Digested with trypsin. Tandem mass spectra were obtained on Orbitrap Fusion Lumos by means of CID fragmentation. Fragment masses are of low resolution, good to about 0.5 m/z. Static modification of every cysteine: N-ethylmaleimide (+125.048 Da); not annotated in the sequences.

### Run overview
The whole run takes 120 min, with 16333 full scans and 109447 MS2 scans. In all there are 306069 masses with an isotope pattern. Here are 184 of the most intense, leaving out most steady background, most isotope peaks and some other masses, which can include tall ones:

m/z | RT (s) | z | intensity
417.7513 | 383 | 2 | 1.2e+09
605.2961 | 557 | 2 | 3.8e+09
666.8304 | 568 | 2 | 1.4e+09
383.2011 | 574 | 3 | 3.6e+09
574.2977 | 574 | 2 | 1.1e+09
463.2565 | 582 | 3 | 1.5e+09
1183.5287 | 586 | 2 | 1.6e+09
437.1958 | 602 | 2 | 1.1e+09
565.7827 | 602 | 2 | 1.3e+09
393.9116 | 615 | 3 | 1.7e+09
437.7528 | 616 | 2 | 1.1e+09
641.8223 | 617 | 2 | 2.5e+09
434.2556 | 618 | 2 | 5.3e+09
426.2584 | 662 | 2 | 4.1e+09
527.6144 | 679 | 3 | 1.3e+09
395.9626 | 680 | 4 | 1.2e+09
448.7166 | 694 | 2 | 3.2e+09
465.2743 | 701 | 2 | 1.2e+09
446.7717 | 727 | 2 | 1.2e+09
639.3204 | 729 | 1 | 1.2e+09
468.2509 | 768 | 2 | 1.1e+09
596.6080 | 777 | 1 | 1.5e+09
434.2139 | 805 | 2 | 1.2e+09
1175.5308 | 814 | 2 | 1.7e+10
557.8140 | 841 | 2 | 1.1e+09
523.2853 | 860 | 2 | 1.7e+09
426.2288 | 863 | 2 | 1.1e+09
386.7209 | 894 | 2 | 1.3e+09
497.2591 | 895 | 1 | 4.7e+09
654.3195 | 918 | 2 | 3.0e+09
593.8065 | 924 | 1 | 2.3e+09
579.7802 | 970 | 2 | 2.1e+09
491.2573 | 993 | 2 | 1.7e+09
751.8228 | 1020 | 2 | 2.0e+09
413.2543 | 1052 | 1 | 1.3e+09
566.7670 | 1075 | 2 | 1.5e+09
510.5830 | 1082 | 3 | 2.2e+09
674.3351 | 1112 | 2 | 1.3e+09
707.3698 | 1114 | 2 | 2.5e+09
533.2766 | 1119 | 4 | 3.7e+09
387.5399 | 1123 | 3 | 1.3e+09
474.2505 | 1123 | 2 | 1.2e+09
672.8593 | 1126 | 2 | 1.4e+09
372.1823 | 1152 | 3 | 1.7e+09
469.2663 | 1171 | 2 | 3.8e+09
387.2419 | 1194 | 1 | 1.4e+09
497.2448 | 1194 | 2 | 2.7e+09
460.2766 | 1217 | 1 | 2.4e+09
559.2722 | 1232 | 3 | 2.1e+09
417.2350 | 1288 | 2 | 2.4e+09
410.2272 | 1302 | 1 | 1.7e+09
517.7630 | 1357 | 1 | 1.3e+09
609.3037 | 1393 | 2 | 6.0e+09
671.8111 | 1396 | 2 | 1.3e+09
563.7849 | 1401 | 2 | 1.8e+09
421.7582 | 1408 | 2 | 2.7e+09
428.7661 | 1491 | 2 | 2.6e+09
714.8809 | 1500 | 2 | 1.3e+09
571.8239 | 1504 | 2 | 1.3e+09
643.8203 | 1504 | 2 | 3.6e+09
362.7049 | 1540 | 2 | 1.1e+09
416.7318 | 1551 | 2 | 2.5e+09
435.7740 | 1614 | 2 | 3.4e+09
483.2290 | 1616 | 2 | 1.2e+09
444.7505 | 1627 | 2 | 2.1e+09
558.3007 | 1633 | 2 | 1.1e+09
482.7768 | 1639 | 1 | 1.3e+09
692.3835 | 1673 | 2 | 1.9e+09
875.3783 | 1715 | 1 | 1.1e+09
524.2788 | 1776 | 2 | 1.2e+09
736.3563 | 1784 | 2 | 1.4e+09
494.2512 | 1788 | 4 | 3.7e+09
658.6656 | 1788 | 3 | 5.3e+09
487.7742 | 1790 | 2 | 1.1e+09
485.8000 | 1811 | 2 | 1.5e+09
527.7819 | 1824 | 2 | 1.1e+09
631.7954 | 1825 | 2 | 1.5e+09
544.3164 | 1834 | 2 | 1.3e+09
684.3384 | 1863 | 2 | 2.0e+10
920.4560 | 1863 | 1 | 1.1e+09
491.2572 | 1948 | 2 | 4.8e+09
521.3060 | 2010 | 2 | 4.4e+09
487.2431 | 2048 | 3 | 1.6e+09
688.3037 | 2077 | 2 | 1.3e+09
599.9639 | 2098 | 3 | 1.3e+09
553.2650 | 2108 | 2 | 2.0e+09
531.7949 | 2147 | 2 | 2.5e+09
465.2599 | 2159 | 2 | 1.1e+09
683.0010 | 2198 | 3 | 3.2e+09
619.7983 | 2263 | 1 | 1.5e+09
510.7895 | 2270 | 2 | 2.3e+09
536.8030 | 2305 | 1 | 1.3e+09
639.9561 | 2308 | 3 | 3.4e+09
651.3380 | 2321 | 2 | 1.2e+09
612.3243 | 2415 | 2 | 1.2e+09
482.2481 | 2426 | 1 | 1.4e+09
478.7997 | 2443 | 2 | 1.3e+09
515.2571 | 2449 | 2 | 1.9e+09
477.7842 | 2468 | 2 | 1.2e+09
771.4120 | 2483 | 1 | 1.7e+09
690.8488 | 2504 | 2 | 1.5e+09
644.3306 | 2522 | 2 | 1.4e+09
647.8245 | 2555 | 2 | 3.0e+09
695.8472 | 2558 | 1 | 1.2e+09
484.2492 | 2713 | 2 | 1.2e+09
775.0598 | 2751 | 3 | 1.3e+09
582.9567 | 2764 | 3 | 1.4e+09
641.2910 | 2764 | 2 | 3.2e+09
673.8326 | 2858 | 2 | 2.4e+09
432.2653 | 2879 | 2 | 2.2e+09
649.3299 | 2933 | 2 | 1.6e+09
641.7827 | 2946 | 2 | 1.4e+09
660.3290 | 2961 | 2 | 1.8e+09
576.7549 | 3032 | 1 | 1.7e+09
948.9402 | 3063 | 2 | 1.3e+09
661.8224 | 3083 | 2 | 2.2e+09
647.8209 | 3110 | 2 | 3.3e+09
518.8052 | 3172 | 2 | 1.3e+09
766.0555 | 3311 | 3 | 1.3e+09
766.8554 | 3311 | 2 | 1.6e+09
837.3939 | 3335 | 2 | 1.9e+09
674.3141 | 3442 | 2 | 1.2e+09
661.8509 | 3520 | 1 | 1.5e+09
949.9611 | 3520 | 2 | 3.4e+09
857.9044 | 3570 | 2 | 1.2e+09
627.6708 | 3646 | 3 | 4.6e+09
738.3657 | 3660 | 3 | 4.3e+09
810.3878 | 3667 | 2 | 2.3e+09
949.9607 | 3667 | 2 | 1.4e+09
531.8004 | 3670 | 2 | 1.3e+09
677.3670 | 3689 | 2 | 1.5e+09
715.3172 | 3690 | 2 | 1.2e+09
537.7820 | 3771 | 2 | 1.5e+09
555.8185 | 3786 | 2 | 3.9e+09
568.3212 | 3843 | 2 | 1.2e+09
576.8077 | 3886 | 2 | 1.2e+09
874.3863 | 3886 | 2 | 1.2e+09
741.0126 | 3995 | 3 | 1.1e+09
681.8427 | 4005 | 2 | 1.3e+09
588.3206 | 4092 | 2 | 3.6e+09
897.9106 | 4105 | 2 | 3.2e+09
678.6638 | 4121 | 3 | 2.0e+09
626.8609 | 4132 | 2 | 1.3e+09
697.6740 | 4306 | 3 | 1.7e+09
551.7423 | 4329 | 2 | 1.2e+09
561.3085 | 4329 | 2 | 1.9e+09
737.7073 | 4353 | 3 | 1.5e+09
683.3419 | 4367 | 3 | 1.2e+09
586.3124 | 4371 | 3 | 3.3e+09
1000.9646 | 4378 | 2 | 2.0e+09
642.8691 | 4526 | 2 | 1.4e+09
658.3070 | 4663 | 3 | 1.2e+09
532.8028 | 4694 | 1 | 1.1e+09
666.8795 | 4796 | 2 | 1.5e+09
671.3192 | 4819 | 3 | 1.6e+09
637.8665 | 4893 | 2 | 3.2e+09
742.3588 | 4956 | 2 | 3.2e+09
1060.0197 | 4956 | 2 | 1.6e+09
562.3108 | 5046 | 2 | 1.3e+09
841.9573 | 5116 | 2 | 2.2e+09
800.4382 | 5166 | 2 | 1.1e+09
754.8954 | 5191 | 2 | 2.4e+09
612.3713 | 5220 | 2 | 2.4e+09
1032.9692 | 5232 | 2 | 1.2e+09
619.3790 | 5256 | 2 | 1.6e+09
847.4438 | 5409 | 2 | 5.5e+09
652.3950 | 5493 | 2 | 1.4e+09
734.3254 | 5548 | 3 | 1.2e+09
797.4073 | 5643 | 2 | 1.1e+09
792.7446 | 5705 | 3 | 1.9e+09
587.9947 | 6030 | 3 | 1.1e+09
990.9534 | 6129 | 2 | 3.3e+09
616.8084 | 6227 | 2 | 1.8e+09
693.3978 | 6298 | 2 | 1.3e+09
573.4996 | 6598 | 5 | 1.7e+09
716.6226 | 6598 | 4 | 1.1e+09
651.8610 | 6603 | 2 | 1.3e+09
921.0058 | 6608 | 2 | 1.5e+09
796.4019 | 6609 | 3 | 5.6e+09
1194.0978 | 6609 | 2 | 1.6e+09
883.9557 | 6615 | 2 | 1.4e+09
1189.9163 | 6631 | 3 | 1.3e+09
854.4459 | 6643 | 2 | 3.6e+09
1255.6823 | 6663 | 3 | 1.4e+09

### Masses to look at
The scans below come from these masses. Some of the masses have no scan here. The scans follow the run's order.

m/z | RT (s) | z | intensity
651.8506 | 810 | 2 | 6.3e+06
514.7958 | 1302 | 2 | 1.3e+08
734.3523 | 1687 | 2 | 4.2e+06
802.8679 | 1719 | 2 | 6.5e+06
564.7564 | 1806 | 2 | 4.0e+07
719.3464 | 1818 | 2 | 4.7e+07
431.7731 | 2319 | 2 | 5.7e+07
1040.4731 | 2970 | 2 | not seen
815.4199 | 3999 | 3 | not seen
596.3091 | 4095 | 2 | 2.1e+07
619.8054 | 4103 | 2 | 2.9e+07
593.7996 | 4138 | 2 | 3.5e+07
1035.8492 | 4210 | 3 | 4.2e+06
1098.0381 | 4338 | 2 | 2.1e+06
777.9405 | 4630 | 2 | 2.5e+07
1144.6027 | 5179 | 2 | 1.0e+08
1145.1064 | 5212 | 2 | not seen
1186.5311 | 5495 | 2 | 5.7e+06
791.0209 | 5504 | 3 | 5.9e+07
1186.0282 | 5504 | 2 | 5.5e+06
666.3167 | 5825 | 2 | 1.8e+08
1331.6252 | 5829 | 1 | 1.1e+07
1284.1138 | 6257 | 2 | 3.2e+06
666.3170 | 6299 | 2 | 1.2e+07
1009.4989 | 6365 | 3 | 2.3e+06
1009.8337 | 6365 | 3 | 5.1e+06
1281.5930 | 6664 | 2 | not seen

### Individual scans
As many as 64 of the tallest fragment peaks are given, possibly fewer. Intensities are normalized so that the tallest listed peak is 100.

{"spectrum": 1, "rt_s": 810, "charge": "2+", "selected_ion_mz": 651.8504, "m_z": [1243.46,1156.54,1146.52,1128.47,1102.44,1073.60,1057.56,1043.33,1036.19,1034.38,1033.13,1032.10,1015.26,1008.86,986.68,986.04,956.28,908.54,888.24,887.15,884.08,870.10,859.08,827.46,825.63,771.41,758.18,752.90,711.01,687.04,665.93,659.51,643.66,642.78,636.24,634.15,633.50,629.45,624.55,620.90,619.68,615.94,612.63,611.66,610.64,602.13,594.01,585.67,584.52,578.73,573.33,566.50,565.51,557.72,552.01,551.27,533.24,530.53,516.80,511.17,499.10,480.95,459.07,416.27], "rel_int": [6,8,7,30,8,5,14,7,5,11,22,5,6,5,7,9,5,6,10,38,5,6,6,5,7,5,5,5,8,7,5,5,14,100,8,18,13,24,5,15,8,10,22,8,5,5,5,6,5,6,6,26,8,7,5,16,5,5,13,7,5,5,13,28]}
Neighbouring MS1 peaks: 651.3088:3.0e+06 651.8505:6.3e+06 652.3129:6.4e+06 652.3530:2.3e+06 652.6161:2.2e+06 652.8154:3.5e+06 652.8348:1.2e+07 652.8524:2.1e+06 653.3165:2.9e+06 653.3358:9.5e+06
Ions assigned:
ion	m/z
y(6)	615.94
y(10)	1033.13
b(6)	687.04
b(7)	758.18
b(8)	887.15
b(9)	986.04
b(11)	1128.47
y(10)-H2O	1015.26
b(8)-NH3	870.10
p-H2O++	642.78
b(8) M+1	888.24
Matches:
* RLGMTQAEVAAR (80%)

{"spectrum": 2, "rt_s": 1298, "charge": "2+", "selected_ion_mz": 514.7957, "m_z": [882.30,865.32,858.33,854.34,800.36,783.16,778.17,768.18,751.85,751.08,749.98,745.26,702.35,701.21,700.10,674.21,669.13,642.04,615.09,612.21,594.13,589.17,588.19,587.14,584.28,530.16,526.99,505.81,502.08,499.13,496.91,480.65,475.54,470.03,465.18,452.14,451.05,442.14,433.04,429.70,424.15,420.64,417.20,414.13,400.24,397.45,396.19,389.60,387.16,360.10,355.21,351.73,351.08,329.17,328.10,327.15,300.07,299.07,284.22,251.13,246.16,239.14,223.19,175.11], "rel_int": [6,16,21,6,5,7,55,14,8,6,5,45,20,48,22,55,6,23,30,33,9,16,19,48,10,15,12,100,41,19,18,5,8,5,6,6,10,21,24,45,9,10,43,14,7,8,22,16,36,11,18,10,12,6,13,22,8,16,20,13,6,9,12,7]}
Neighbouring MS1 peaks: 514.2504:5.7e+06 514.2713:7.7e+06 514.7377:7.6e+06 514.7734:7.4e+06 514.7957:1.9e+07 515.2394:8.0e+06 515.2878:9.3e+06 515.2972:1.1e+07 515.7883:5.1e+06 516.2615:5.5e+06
Ions assigned:
ion	m/z
y(1)	175.11
y(2)	246.16
y(4)	502.08
y(5)	615.09
y(7)	858.33
y(7)++	429.70
b(4)	414.13
b(5)	526.99
b(7)	783.16
b(8)	854.34
p-H2O++	505.81
Matches:
* LGENLQKAR (55%)

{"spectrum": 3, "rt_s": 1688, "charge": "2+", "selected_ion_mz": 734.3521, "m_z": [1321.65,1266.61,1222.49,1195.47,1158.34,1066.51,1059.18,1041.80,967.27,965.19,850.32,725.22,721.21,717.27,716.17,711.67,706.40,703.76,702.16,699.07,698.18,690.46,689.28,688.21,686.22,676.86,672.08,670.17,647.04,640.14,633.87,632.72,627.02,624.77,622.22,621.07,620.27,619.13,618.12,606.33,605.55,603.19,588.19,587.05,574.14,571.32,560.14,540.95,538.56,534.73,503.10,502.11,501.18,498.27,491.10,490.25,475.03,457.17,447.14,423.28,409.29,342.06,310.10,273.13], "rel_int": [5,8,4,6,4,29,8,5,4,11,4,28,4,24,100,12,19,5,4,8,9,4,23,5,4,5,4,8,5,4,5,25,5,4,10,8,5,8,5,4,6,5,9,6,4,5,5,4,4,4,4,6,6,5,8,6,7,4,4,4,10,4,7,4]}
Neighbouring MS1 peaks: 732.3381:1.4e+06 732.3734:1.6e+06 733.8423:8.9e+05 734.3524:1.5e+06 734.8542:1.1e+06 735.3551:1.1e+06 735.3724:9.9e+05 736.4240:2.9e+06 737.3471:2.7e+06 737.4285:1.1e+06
Ions assigned:
ion	m/z
y(2)	310.10
y(3)	409.29
y(5)	622.22
y(6)	721.21
y(7)	850.32
y(8)	965.19
y(9)	1066.51
y(10)	1195.47
y(11)	1266.61
b(3)	273.13
b(6)	618.12
b(11)	1158.34
b(12)	1321.65
y(4)-H2O	490.25
y(4)-NH3	491.10
p-H2O++	725.22
Matches:
* SNAETDEVNVVYK (99%)

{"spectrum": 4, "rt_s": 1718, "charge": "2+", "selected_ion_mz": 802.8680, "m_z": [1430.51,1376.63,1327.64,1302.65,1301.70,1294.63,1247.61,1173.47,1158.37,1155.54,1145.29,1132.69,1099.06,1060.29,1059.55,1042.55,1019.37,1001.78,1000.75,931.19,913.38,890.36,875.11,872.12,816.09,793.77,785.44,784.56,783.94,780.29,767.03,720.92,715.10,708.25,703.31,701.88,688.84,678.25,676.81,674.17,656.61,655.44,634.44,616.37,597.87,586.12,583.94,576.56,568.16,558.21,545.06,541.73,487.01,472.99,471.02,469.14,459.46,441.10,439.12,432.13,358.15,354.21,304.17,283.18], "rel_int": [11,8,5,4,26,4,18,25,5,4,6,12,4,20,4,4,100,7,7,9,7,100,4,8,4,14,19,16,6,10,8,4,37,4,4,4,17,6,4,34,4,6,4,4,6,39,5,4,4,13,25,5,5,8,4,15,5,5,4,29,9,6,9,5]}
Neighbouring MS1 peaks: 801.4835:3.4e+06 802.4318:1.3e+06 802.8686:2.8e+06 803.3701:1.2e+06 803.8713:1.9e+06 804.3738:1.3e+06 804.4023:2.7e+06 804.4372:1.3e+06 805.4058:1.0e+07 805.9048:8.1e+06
Ions assigned:
ion	m/z
y(2)	304.17
y(3)	432.13
y(4)	545.06
y(5)	674.17
y(7)	890.36
y(8)	1019.37
y(9)	1132.69
y(10)	1247.61
y(11)	1376.63
y(11)++	688.84
b(3)	358.15
b(4)	472.99
b(5)	586.12
b(6)	715.10
b(8)	931.19
b(9)	1060.29
b(10)	1173.47
b(11)	1301.70
b(12)	1430.51
y(6)-H2O	785.44
b(5)-H2O	568.16
b(8)-H2O	913.38
b(10)-H2O	1155.54
a(5)	558.21
p-H2O++	793.77
b(11) M+1	1302.65
Matches:
* VEEDIESEEIQER (99%)

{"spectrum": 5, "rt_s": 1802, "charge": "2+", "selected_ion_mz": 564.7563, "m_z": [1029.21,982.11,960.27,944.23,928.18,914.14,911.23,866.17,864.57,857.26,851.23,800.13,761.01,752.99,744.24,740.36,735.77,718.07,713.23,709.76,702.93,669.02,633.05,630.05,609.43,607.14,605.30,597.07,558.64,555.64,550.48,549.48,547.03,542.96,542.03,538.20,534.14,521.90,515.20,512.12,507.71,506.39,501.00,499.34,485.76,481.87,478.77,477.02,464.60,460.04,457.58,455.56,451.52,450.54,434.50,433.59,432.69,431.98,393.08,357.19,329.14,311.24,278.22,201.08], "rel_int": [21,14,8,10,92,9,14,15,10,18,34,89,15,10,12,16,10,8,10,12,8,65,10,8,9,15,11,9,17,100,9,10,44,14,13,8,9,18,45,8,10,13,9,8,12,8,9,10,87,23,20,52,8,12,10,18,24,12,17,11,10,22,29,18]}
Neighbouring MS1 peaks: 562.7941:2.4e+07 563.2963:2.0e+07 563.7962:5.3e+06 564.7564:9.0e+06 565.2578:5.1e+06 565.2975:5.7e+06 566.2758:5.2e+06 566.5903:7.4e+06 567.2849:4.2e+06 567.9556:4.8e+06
Ions assigned:
ion	m/z
y(3)	393.08
y(4)	521.90
y(5)	669.02
y(6)	800.13
y(7)	928.18
y(7)++	464.60
y(8)	1029.21
y(8)++	515.20
b(2)	201.08
b(3)	329.14
b(4)	460.04
b(5)	607.14
b(7)	851.23
b(8)	982.11
y(7)-NH3	911.23
b(6)-H2O	718.07
p-H2O++	555.64
Matches:
* VTQMFEDMK (99%)

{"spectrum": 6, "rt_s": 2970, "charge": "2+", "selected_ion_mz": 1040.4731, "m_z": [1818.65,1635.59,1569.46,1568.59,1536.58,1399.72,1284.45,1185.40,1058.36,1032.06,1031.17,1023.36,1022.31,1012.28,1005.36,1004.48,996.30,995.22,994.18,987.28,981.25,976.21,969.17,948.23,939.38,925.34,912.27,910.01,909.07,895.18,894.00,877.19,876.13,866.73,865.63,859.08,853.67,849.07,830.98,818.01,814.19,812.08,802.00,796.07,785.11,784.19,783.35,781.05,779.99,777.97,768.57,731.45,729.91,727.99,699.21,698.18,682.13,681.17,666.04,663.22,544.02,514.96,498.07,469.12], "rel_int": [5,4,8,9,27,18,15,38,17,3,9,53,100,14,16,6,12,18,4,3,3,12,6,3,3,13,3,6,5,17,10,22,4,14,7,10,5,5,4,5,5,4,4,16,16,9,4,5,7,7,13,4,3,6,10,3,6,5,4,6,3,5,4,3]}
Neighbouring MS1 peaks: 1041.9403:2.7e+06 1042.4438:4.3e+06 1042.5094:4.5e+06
Ions assigned:
ion	m/z
y(5)	682.13
y(7)	925.34
y(8)	1022.31
y(9)	1185.40
y(12)	1536.58
y(12)++	768.57
y(13)	1635.59
y(16)++	976.21
b(5)	544.02
b(6)	681.17
b(8)	895.18
b(9)	1058.36
b(15)	1818.65
y(8)-NH3	1005.36
b(6)-H2O	663.22
b(8)-H2O	877.19
y(6) or b(7)	796.07
y(10) or b(11)	1284.45
p-H2O++	1031.17
y(8) M+1	1023.36
Matches:
* EMLAVHDVYPENQYESR (99%)

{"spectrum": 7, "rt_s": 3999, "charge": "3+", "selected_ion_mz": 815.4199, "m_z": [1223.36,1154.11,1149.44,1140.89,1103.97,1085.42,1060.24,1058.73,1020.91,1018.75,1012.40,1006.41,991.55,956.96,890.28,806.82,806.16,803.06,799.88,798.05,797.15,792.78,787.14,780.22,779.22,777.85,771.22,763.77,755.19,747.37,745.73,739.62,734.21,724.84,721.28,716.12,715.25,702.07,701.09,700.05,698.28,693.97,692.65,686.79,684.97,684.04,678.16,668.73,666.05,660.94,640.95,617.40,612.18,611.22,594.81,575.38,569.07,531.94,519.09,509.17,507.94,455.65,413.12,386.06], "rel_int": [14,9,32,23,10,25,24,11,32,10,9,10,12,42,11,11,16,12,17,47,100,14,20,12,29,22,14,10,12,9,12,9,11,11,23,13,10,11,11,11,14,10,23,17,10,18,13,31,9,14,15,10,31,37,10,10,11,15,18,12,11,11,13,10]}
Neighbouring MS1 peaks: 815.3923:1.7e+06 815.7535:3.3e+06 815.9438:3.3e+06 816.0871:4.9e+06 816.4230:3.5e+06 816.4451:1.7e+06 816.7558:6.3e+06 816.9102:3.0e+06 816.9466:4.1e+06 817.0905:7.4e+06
Ions assigned: none made
Matches: unassigned

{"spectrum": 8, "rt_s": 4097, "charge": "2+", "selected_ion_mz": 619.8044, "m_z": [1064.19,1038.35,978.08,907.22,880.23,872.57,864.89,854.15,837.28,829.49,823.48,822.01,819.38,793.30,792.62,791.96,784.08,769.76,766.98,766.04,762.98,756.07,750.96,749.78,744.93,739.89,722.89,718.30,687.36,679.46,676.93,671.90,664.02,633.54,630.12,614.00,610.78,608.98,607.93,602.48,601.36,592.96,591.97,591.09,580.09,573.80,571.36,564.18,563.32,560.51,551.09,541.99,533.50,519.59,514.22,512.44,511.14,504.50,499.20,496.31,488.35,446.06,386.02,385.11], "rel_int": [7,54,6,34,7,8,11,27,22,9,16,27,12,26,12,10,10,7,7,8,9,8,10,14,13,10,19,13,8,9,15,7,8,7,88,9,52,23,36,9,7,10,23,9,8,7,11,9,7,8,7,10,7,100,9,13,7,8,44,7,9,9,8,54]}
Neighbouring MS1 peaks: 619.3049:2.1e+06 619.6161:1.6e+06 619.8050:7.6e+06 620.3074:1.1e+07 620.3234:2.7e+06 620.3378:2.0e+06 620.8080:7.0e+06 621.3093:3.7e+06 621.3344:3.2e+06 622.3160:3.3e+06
Ions assigned:
ion	m/z
y(3)	385.11
y(4)	499.20
y(5)	630.12
y(6)	793.30
y(7)	907.22
y(8)	1038.35
y(8)++	519.59
b(4)	446.06
b(7)	854.15
b(9)	1064.19
b(5)-H2O	591.09
p-H2O++	610.78
y(3) M+1	386.02
Matches:
* SIMNYMNPLR (99%)

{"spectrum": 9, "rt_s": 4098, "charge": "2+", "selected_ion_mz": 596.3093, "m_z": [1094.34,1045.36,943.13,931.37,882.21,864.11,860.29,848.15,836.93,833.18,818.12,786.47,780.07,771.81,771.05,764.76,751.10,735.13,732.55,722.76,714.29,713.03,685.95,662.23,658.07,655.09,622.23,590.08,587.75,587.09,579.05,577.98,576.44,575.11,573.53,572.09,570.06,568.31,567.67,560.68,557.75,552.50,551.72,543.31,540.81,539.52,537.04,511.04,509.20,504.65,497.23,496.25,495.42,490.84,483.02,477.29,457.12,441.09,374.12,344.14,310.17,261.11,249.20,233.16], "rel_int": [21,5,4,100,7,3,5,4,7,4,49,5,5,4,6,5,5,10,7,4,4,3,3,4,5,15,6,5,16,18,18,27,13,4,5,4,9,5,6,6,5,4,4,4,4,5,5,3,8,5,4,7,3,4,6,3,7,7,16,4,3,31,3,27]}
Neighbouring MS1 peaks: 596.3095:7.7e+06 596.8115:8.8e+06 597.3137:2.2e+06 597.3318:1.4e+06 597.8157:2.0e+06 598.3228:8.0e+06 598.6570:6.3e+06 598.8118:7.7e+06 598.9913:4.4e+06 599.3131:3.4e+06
Ions assigned:
ion	m/z
y(2)	310.17
y(3)	441.09
y(5)	655.09
y(6)	818.12
y(7)	931.37
y(8)	1094.34
b(2)	261.11
b(3)	374.12
b(6)	751.10
b(7)	882.21
b(8)	1045.36
a(2)	233.16
a(4)	509.20
p-H2O++	587.09
Matches:
* PYLYTLMYK (99%)

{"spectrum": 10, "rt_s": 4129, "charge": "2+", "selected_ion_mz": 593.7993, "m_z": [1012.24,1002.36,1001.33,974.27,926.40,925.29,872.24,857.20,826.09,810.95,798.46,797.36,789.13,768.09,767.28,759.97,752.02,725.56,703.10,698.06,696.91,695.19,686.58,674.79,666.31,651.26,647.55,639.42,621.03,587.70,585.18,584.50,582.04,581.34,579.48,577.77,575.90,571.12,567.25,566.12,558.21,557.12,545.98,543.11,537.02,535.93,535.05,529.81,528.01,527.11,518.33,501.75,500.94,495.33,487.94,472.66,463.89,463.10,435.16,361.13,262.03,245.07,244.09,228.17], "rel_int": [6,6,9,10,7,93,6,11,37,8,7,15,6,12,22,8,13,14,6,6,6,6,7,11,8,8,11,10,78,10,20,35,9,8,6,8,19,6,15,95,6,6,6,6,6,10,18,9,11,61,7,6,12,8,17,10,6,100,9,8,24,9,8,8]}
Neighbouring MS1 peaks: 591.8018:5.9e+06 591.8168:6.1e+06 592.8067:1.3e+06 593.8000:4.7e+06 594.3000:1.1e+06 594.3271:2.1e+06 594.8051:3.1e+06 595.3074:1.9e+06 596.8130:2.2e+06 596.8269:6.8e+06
Ions assigned:
ion	m/z
y(2)	262.03
y(3)	361.13
y(5)	621.03
y(6)	752.02
b(4)	435.16
b(5)	566.12
b(7)	826.09
b(8)	925.29
b(8)++	463.10
b(9)++	527.11
p-H2O++	584.50
b(5) M+1	567.25
b(8) M+1	926.40
Matches:
* HIALMPYVQD (95%)

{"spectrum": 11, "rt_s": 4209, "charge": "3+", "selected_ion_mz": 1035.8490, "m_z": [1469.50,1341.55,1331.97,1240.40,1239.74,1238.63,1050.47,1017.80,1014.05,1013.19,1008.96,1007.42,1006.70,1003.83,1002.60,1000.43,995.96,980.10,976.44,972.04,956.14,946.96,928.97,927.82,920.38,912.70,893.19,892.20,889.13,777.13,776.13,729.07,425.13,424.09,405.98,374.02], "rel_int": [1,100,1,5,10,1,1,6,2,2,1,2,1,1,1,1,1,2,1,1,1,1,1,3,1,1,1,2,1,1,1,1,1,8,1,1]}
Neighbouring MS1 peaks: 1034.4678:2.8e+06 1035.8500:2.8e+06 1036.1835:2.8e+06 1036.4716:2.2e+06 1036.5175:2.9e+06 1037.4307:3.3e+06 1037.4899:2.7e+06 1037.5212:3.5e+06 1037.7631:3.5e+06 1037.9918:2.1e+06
Ions assigned: none made
Matches: no reliable match

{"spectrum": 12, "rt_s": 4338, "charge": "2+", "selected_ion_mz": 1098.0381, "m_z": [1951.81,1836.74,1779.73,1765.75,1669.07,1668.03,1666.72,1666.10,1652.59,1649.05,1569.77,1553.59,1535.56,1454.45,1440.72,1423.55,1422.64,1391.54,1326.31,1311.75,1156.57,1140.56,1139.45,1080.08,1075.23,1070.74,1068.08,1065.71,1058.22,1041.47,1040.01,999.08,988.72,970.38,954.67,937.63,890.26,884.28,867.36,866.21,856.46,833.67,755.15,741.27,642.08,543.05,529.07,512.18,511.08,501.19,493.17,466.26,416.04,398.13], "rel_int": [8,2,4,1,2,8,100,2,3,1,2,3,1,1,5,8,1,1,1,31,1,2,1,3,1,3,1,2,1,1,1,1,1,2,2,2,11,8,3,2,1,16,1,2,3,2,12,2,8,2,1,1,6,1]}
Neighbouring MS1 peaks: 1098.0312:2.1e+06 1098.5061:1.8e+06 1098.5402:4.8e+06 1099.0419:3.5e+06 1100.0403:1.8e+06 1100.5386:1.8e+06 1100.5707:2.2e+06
Ions assigned:
ion	m/z
y(5)	543.05
y(6)	642.08
y(13)	1311.75
y(14)	1440.72
y(16)	1666.72
y(16)++	833.67
y(17)	1779.73
y(17)++	890.26
b(4)	416.04
b(5)	529.07
b(8)	884.28
b(15)	1553.59
b(16)	1652.59
b(17)	1765.75
b(19)	1951.81
y(14)-NH3	1423.55
b(5)-H2O	511.08
b(8)-NH3	867.36
a(5)	501.19
Matches:
* NTAEIPEEPDETGAVVLADPK (99%)

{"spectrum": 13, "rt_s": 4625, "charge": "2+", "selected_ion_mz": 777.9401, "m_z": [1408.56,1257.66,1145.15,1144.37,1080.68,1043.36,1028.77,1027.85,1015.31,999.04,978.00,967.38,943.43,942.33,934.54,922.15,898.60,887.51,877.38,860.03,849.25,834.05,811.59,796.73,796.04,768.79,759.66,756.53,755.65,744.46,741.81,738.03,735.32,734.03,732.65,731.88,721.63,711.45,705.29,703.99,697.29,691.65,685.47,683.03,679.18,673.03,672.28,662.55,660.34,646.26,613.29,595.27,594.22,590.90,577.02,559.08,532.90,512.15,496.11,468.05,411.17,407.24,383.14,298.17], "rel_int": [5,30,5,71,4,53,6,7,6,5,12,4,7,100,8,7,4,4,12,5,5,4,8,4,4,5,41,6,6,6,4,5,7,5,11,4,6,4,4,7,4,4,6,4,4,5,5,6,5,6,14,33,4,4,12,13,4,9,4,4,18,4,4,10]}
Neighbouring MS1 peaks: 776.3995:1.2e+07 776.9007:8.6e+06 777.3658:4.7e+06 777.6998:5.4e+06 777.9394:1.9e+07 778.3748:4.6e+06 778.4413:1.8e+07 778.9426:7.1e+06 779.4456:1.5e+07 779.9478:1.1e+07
Ions assigned:
ion	m/z
y(7)	732.65
y(9)	942.33
y(10)	1043.36
y(11)	1144.37
y(12)	1257.66
b(3)	298.17
b(4)	411.17
b(5)	512.15
b(6)	613.29
b(14)	1408.56
b(6)-H2O	595.27
b(9)-NH3	877.38
a(4)	383.14
y(9) M+1	943.43
Matches:
* SPIITTPIAQLSGEK (99%)

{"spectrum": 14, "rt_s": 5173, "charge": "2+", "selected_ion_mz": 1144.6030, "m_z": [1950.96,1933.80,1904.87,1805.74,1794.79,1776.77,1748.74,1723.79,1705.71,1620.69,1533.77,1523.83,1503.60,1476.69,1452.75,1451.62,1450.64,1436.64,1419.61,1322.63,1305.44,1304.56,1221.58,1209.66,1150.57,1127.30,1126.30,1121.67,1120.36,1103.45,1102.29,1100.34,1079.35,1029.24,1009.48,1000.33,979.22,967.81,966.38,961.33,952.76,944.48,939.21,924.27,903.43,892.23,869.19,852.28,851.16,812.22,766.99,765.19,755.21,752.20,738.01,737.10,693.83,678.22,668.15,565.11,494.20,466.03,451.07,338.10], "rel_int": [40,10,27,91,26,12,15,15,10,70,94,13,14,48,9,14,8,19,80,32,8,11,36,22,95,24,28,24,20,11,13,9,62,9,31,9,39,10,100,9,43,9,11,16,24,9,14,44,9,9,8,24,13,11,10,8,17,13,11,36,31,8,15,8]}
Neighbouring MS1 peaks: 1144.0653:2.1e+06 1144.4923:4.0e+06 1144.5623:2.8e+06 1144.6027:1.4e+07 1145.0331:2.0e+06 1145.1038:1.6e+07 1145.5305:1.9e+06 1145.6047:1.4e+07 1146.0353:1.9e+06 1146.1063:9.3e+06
Ions assigned:
ion	m/z
y(2)	338.10
y(4)	494.20
y(5)	565.11
y(6)	678.22
y(7)	765.19
y(10)	1079.35
y(11)	1150.57
y(12)	1221.58
y(13)	1322.63
y(14)	1419.61
y(15)	1476.69
y(16)	1533.77
y(17)	1620.69
y(18)	1748.74
y(19)	1805.74
y(19)++	903.43
y(20)	1904.87
y(20)++	952.76
y(21)++	1009.48
b(7)	668.15
b(8)	755.21
b(9)	812.22
b(10)	869.19
b(16)	1436.64
b(19)	1723.79
b(20)	1794.79
b(22)	1950.96
b(5)-NH3	466.03
b(19)-H2O	1705.71
b(20)-H2O	1776.77
b(22)-NH3	1933.80
y(8) or b(10)-NH3	852.28
y(9) or b(11)	966.38
b(15)-H2O or y(13)-H2O	1304.56
Matches:
* GNVIVGQSGGPTAAINSSLAGVYR (99%)

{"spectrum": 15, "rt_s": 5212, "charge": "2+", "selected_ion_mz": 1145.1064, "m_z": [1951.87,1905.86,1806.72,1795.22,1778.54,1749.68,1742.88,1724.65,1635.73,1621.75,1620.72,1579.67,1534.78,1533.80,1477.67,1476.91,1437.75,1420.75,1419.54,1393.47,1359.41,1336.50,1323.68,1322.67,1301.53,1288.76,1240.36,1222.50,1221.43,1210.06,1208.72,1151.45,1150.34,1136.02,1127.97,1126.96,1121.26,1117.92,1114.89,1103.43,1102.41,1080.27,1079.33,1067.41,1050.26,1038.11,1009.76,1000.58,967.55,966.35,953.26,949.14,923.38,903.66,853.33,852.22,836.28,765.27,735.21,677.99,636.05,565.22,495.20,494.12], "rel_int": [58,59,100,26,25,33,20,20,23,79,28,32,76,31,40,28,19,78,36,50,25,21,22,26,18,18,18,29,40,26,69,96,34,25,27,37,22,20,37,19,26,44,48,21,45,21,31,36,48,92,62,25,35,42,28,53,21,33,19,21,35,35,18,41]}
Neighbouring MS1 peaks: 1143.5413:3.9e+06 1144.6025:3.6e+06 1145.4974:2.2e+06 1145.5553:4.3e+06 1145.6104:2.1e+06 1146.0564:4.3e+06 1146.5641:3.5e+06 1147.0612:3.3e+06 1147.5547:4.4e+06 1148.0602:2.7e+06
Relative to scan 14, this peptide measures about 1.01 Da heavier. Recurring here: scan 14's y(4), y(5), y(7) and y(20)++.
Ions assigned:
ion	m/z
y(4)	494.12
y(5)	565.22
y(7)	765.27
y(11)	1151.45
y(12)	1222.50
y(14)	1420.75
y(15)	1477.67
y(16)	1534.78
y(17)	1621.75
y(18)	1749.68
y(19)	1806.72
y(20)	1905.86
y(20)++	953.26
b(11)	966.35
b(12)	1067.41
b(15)	1322.67
b(16)	1437.75
b(19)	1724.65
b(22)	1951.87
y(8) or b(10)-NH3	852.22
p-H2O++	1136.02
y(4) M+1	495.20
Matches:
* GNVIVGQSGGPTAAIN(+0.98)SSLAGVYR (90%)

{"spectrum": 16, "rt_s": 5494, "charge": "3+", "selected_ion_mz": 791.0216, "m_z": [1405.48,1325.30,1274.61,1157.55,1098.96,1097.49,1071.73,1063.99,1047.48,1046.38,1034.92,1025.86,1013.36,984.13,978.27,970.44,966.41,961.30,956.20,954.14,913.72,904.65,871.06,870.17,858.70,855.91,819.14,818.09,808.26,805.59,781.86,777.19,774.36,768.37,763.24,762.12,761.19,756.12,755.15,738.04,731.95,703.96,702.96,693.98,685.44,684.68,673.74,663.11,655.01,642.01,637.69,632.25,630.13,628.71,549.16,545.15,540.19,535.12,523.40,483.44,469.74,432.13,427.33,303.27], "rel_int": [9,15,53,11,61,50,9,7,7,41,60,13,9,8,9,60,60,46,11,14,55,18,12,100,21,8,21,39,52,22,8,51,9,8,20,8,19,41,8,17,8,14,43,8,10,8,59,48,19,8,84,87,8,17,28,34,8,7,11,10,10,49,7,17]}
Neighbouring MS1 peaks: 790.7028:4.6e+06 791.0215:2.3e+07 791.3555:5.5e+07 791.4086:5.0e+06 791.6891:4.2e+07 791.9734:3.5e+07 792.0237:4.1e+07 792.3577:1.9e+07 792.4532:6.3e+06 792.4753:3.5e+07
Ions assigned:
ion	m/z
y(3)	432.13
y(4)	545.15
y(5)	632.25
y(6)	761.19
y(8)	1046.38
y(9)++	637.69
y(10)	1405.48
y(10)++	702.96
y(12)++	808.26
y(13)++	858.70
b(8)++	427.33
b(9)	966.41
b(10)	1097.49
b(10)++	549.16
b(11)++	663.11
b(12)++	777.19
b(13)++	805.59
b(14)++	870.17
b(15)++	913.72
b(16)++	970.44
b(17)++	1034.92
b(18)++	1098.96
y(9)-H2O++	628.71
b(10)-H2O++	540.19
b(12)-H2O++	768.37
b(16)-H2O++	961.30
b(17)-H2O++	1025.86
y(6) M+1	762.12
y(8) M+1	1047.48
Matches:
* AFEHGITPIMCCGESLEQR (99%)

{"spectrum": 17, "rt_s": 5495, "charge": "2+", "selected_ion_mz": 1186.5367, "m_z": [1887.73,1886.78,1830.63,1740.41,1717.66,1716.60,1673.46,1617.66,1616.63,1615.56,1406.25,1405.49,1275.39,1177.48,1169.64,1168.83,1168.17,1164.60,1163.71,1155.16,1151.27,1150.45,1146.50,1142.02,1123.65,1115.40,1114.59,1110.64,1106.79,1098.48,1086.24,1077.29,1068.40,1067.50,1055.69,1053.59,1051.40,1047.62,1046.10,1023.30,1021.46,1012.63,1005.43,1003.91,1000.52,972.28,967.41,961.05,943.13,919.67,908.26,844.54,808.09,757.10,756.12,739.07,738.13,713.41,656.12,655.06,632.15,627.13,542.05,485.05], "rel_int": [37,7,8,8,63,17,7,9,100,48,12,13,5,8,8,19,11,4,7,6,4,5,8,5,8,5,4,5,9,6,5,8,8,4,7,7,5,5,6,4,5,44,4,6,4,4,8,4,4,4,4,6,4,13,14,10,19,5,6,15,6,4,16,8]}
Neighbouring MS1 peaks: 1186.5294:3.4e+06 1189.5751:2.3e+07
Ions assigned:
ion	m/z
y(5)	632.15
y(10)	1405.49
y(12)	1615.56
y(13)	1716.60
y(15)	1886.78
y(16)++	1012.63
y(18)++	1150.45
b(4)	485.05
b(5)	542.05
b(6)	655.06
b(7)	756.12
b(7)-H2O	738.13
a(6)	627.13
b(6) M+1	656.12
b(7)-H2O M+1	739.07
Matches:
* AFEHGITPIMCCGESLEQR selected as M+1 (90%)

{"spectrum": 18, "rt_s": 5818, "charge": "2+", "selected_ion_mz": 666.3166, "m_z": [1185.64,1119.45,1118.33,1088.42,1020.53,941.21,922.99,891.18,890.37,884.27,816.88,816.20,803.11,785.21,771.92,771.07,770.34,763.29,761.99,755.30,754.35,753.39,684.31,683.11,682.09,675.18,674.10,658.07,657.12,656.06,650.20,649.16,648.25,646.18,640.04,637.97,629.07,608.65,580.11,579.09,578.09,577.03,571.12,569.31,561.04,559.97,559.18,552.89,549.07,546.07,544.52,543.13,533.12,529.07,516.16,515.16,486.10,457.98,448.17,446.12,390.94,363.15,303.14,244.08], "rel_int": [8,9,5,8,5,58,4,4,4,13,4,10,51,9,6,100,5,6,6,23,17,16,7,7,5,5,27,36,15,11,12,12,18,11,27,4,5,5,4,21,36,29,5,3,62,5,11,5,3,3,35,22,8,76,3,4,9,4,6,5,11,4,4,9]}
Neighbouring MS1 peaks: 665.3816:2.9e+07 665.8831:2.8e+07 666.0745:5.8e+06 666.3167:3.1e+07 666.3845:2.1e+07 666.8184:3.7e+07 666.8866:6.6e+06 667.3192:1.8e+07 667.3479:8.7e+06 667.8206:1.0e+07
Ions assigned:
ion	m/z
y(4)	529.07
y(5)	658.07
y(6)	771.07
y(7)	884.27
y(8)	941.21
y(9)	1088.42
y(9)++	544.52
y(11)++	608.65
b(3)	244.08
b(4)	390.94
b(6)	561.04
b(7)	674.10
b(8)	803.11
y(5)-H2O	640.04
y(10)-H2O++	571.12
b(6)-H2O	543.13
b(7)-H2O	656.06
b(8)-H2O	785.21
a(6)	533.12
a(7)	646.18
p-H2O++	657.12
b(7) M+1	675.18
y(6) M+1	771.92
Matches:
* DGAFGLIEPEFH (99%)

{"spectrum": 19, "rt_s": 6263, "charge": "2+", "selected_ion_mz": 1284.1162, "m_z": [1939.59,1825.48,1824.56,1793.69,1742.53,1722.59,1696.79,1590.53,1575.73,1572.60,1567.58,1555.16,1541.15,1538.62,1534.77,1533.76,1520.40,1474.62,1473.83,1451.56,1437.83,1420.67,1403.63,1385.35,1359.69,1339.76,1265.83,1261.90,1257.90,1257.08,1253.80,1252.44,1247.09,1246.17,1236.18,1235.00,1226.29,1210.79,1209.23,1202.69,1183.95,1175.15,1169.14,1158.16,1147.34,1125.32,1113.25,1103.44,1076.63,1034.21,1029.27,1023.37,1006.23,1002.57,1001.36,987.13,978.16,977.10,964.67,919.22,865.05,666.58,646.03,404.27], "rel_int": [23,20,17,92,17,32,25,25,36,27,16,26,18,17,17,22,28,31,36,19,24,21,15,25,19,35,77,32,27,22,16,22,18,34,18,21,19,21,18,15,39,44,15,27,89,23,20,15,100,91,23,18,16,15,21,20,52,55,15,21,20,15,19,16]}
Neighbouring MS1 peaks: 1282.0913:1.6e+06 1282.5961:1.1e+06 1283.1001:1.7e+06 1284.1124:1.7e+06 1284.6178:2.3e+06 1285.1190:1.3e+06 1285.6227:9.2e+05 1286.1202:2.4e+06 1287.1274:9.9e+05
Ions assigned:
ion	m/z
y(8)	919.22
y(9)	1034.21
y(10)	1147.34
y(11)	1246.17
y(12)	1359.69
y(14)	1575.73
y(15)	1722.59
y(16)	1793.69
y(22)++	1175.15
b(14)	1420.67
b(15)	1533.76
b(14)-NH3	1403.63
y(11) M+1	1247.09
b(15) M+1	1534.77
Matches:
* FAAEGANIAFTDLVIDENGQNTEK (90%)

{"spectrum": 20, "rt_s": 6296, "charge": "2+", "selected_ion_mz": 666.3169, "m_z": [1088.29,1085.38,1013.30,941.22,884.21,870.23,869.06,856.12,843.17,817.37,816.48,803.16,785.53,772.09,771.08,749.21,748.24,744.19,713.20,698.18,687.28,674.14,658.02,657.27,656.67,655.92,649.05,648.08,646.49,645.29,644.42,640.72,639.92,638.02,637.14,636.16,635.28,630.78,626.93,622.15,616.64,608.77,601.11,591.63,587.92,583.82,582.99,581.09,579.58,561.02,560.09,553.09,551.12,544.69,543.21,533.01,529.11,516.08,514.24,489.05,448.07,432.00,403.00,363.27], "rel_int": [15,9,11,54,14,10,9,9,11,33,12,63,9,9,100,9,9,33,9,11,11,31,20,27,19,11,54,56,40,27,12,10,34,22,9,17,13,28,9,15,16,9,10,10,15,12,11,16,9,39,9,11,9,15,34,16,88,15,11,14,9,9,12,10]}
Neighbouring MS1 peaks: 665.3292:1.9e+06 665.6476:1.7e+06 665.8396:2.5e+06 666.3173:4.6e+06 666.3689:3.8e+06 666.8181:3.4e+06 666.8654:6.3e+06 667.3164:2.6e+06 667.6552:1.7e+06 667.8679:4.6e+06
Same precursor as scan 18, but 8 min later. Recurring here: scan 18's y(4), y(5), y(6), y(7), y(8), y(9), y(9)++ and y(11)++.
Ions assigned:
ion	m/z
y(3)	432.00
y(4)	529.11
y(5)	658.02
y(6)	771.08
y(7)	884.21
y(8)	941.22
y(9)	1088.29
y(9)++	544.69
y(11)++	608.77
b(5)	448.07
b(6)	561.02
b(7)	674.14
b(8)	803.16
p-H2O++	657.27
y(6) M+1	772.09
Matches:
* DGAFGLIEPEFH (99%)

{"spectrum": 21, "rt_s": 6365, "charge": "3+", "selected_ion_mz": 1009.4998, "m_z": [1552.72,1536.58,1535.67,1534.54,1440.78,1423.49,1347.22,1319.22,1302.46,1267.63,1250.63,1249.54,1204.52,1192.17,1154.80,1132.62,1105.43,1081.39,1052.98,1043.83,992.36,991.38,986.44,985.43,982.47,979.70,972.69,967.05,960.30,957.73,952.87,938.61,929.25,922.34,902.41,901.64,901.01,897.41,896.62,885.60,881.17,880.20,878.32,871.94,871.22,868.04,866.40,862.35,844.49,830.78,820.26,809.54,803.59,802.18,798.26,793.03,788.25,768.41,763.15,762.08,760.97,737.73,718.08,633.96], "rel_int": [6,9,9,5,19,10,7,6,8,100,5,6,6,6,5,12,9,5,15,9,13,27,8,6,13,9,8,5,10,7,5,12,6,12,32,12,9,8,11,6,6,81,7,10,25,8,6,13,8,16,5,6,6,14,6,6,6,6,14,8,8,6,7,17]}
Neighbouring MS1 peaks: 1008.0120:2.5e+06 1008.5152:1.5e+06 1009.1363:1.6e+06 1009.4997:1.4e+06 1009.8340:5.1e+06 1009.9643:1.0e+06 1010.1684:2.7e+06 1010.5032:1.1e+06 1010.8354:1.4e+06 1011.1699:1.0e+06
Ions assigned:
ion	m/z
y(8)	922.34
y(11)	1267.63
y(13)	1423.49
y(14)	1552.72
y(16)++	862.35
b(15)++	737.73
b(16)++	802.18
b(17)++	830.78
b(18)++	880.20
b(20)++	979.70
b(21)++	1052.98
b(22)++	1081.39
b(28)++	1440.78
y(11)-H2O	1249.54
y(14)-NH3	1535.67
b(21)-H2O++	1043.83
y(11)-H2O M+1	1250.63
y(14)-NH3 M+1	1536.58
Matches:
* RPTQSGGTDASVFAVEGVPTFGFNTQDIK (90%)

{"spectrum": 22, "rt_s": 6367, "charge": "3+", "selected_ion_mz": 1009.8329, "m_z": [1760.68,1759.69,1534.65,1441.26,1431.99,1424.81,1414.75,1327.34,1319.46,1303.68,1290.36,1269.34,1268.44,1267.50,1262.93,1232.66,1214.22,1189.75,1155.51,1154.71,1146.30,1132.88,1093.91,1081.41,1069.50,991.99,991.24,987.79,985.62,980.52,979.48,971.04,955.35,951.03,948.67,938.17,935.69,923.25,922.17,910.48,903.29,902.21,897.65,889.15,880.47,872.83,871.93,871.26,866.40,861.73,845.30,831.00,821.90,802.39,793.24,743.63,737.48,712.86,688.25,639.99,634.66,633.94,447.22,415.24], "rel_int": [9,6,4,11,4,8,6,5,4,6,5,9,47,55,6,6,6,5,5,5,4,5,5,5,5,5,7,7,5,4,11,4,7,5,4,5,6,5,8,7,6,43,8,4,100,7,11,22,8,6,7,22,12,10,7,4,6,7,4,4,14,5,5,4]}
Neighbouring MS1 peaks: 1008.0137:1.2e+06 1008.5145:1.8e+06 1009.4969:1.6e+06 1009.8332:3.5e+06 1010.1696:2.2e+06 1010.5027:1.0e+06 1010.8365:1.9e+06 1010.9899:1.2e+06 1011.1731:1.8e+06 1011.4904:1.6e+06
Ions assigned:
ion	m/z
y(8)	922.17
y(9)	1069.50
y(11)	1267.50
y(11)++	634.66
y(17)++	935.69
b(14)++	688.25
b(16)++	802.39
b(17)++	831.00
b(18)	1759.69
b(18)++	880.47
b(20)++	979.48
b(17)-H2O++	821.90
b(18)-H2O++	871.26
y(8) M+1	923.25
y(11) M+1	1268.44
Matches:
* RPTQSGGTDASVFAVEGVPTFGFNTQDIK selected as M+1 (60%)
* RPTQSGGTDASVFAVEGVPTFGFN(+0.98)TQDIK (20%)

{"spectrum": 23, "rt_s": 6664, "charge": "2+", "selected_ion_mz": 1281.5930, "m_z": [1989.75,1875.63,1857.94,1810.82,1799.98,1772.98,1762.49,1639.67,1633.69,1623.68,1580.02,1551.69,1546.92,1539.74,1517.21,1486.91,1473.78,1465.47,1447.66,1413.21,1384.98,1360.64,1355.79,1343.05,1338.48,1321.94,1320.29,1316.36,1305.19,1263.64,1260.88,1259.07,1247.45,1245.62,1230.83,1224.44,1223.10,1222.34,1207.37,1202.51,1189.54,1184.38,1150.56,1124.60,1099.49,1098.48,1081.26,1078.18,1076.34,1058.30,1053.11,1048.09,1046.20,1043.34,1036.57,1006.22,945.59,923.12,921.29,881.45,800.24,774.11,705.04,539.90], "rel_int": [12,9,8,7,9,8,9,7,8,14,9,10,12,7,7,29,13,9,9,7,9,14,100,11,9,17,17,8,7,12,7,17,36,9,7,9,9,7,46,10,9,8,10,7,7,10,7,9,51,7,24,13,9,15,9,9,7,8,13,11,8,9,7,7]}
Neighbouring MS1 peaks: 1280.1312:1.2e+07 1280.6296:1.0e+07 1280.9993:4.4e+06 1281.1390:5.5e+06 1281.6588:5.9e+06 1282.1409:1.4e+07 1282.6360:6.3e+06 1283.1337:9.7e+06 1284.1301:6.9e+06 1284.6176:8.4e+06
Ions assigned:
ion	m/z
y(7)	800.24
y(12)	1355.79
y(13)	1486.91
y(14)	1623.68
y(16)	1857.94
b(5)	705.04
b(8)	1076.34
b(9)	1207.37
b(13)	1633.69
b(14)	1762.49
b(15)	1875.63
b(6)-H2O	774.11
b(7)-H2O	921.29
b(8)-H2O	1058.30
b(9)-H2O	1189.54
Matches:
* (+42.01)-ACSEFSFHMPSLEELAEVLQK (90%)

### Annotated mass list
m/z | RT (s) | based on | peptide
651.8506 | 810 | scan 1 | RLGMTQAEVAAR (uncertain)
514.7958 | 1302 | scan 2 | LGENLQKAR (uncertain)
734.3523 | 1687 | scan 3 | SNAETDEVNVVYK
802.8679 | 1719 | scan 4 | VEEDIESEEIQER
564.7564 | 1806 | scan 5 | VTQMFEDMK
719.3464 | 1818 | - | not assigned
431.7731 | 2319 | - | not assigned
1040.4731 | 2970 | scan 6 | EMLAVHDVYPENQYESR
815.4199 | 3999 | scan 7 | not assigned
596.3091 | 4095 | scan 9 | PYLYTLMYK
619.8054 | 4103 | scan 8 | SIMNYMNPLR
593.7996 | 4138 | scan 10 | HIALMPYVQD
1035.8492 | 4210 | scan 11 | not assigned
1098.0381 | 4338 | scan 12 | NTAEIPEEPDETGAVVLADPK
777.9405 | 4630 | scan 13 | SPIITTPIAQLSGEK
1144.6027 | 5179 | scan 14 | GNVIVGQSGGPTAAINSSLAGVYR
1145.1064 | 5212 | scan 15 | GNVIVGQSGGPTAAIN(+0.98)SSLAGVYR
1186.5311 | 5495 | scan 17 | AFEHGITPIMCCGESLEQR selected as M+1
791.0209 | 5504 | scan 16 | AFEHGITPIMCCGESLEQR
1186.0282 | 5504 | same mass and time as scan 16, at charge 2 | AFEHGITPIMCCGESLEQR
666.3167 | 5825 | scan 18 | DGAFGLIEPEFH
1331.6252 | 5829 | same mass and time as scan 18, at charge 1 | DGAFGLIEPEFH
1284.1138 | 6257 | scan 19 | FAAEGANIAFTDLVIDENGQNTEK
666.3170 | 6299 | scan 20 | DGAFGLIEPEFH
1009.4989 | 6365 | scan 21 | RPTQSGGTDASVFAVEGVPTFGFNTQDIK
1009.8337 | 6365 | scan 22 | RPTQSGGTDASVFAVEGVPTFGFNTQDIK selected as M+1 (uncertain)
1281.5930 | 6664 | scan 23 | (+42.01)-ACSEFSFHMPSLEELAEVLQK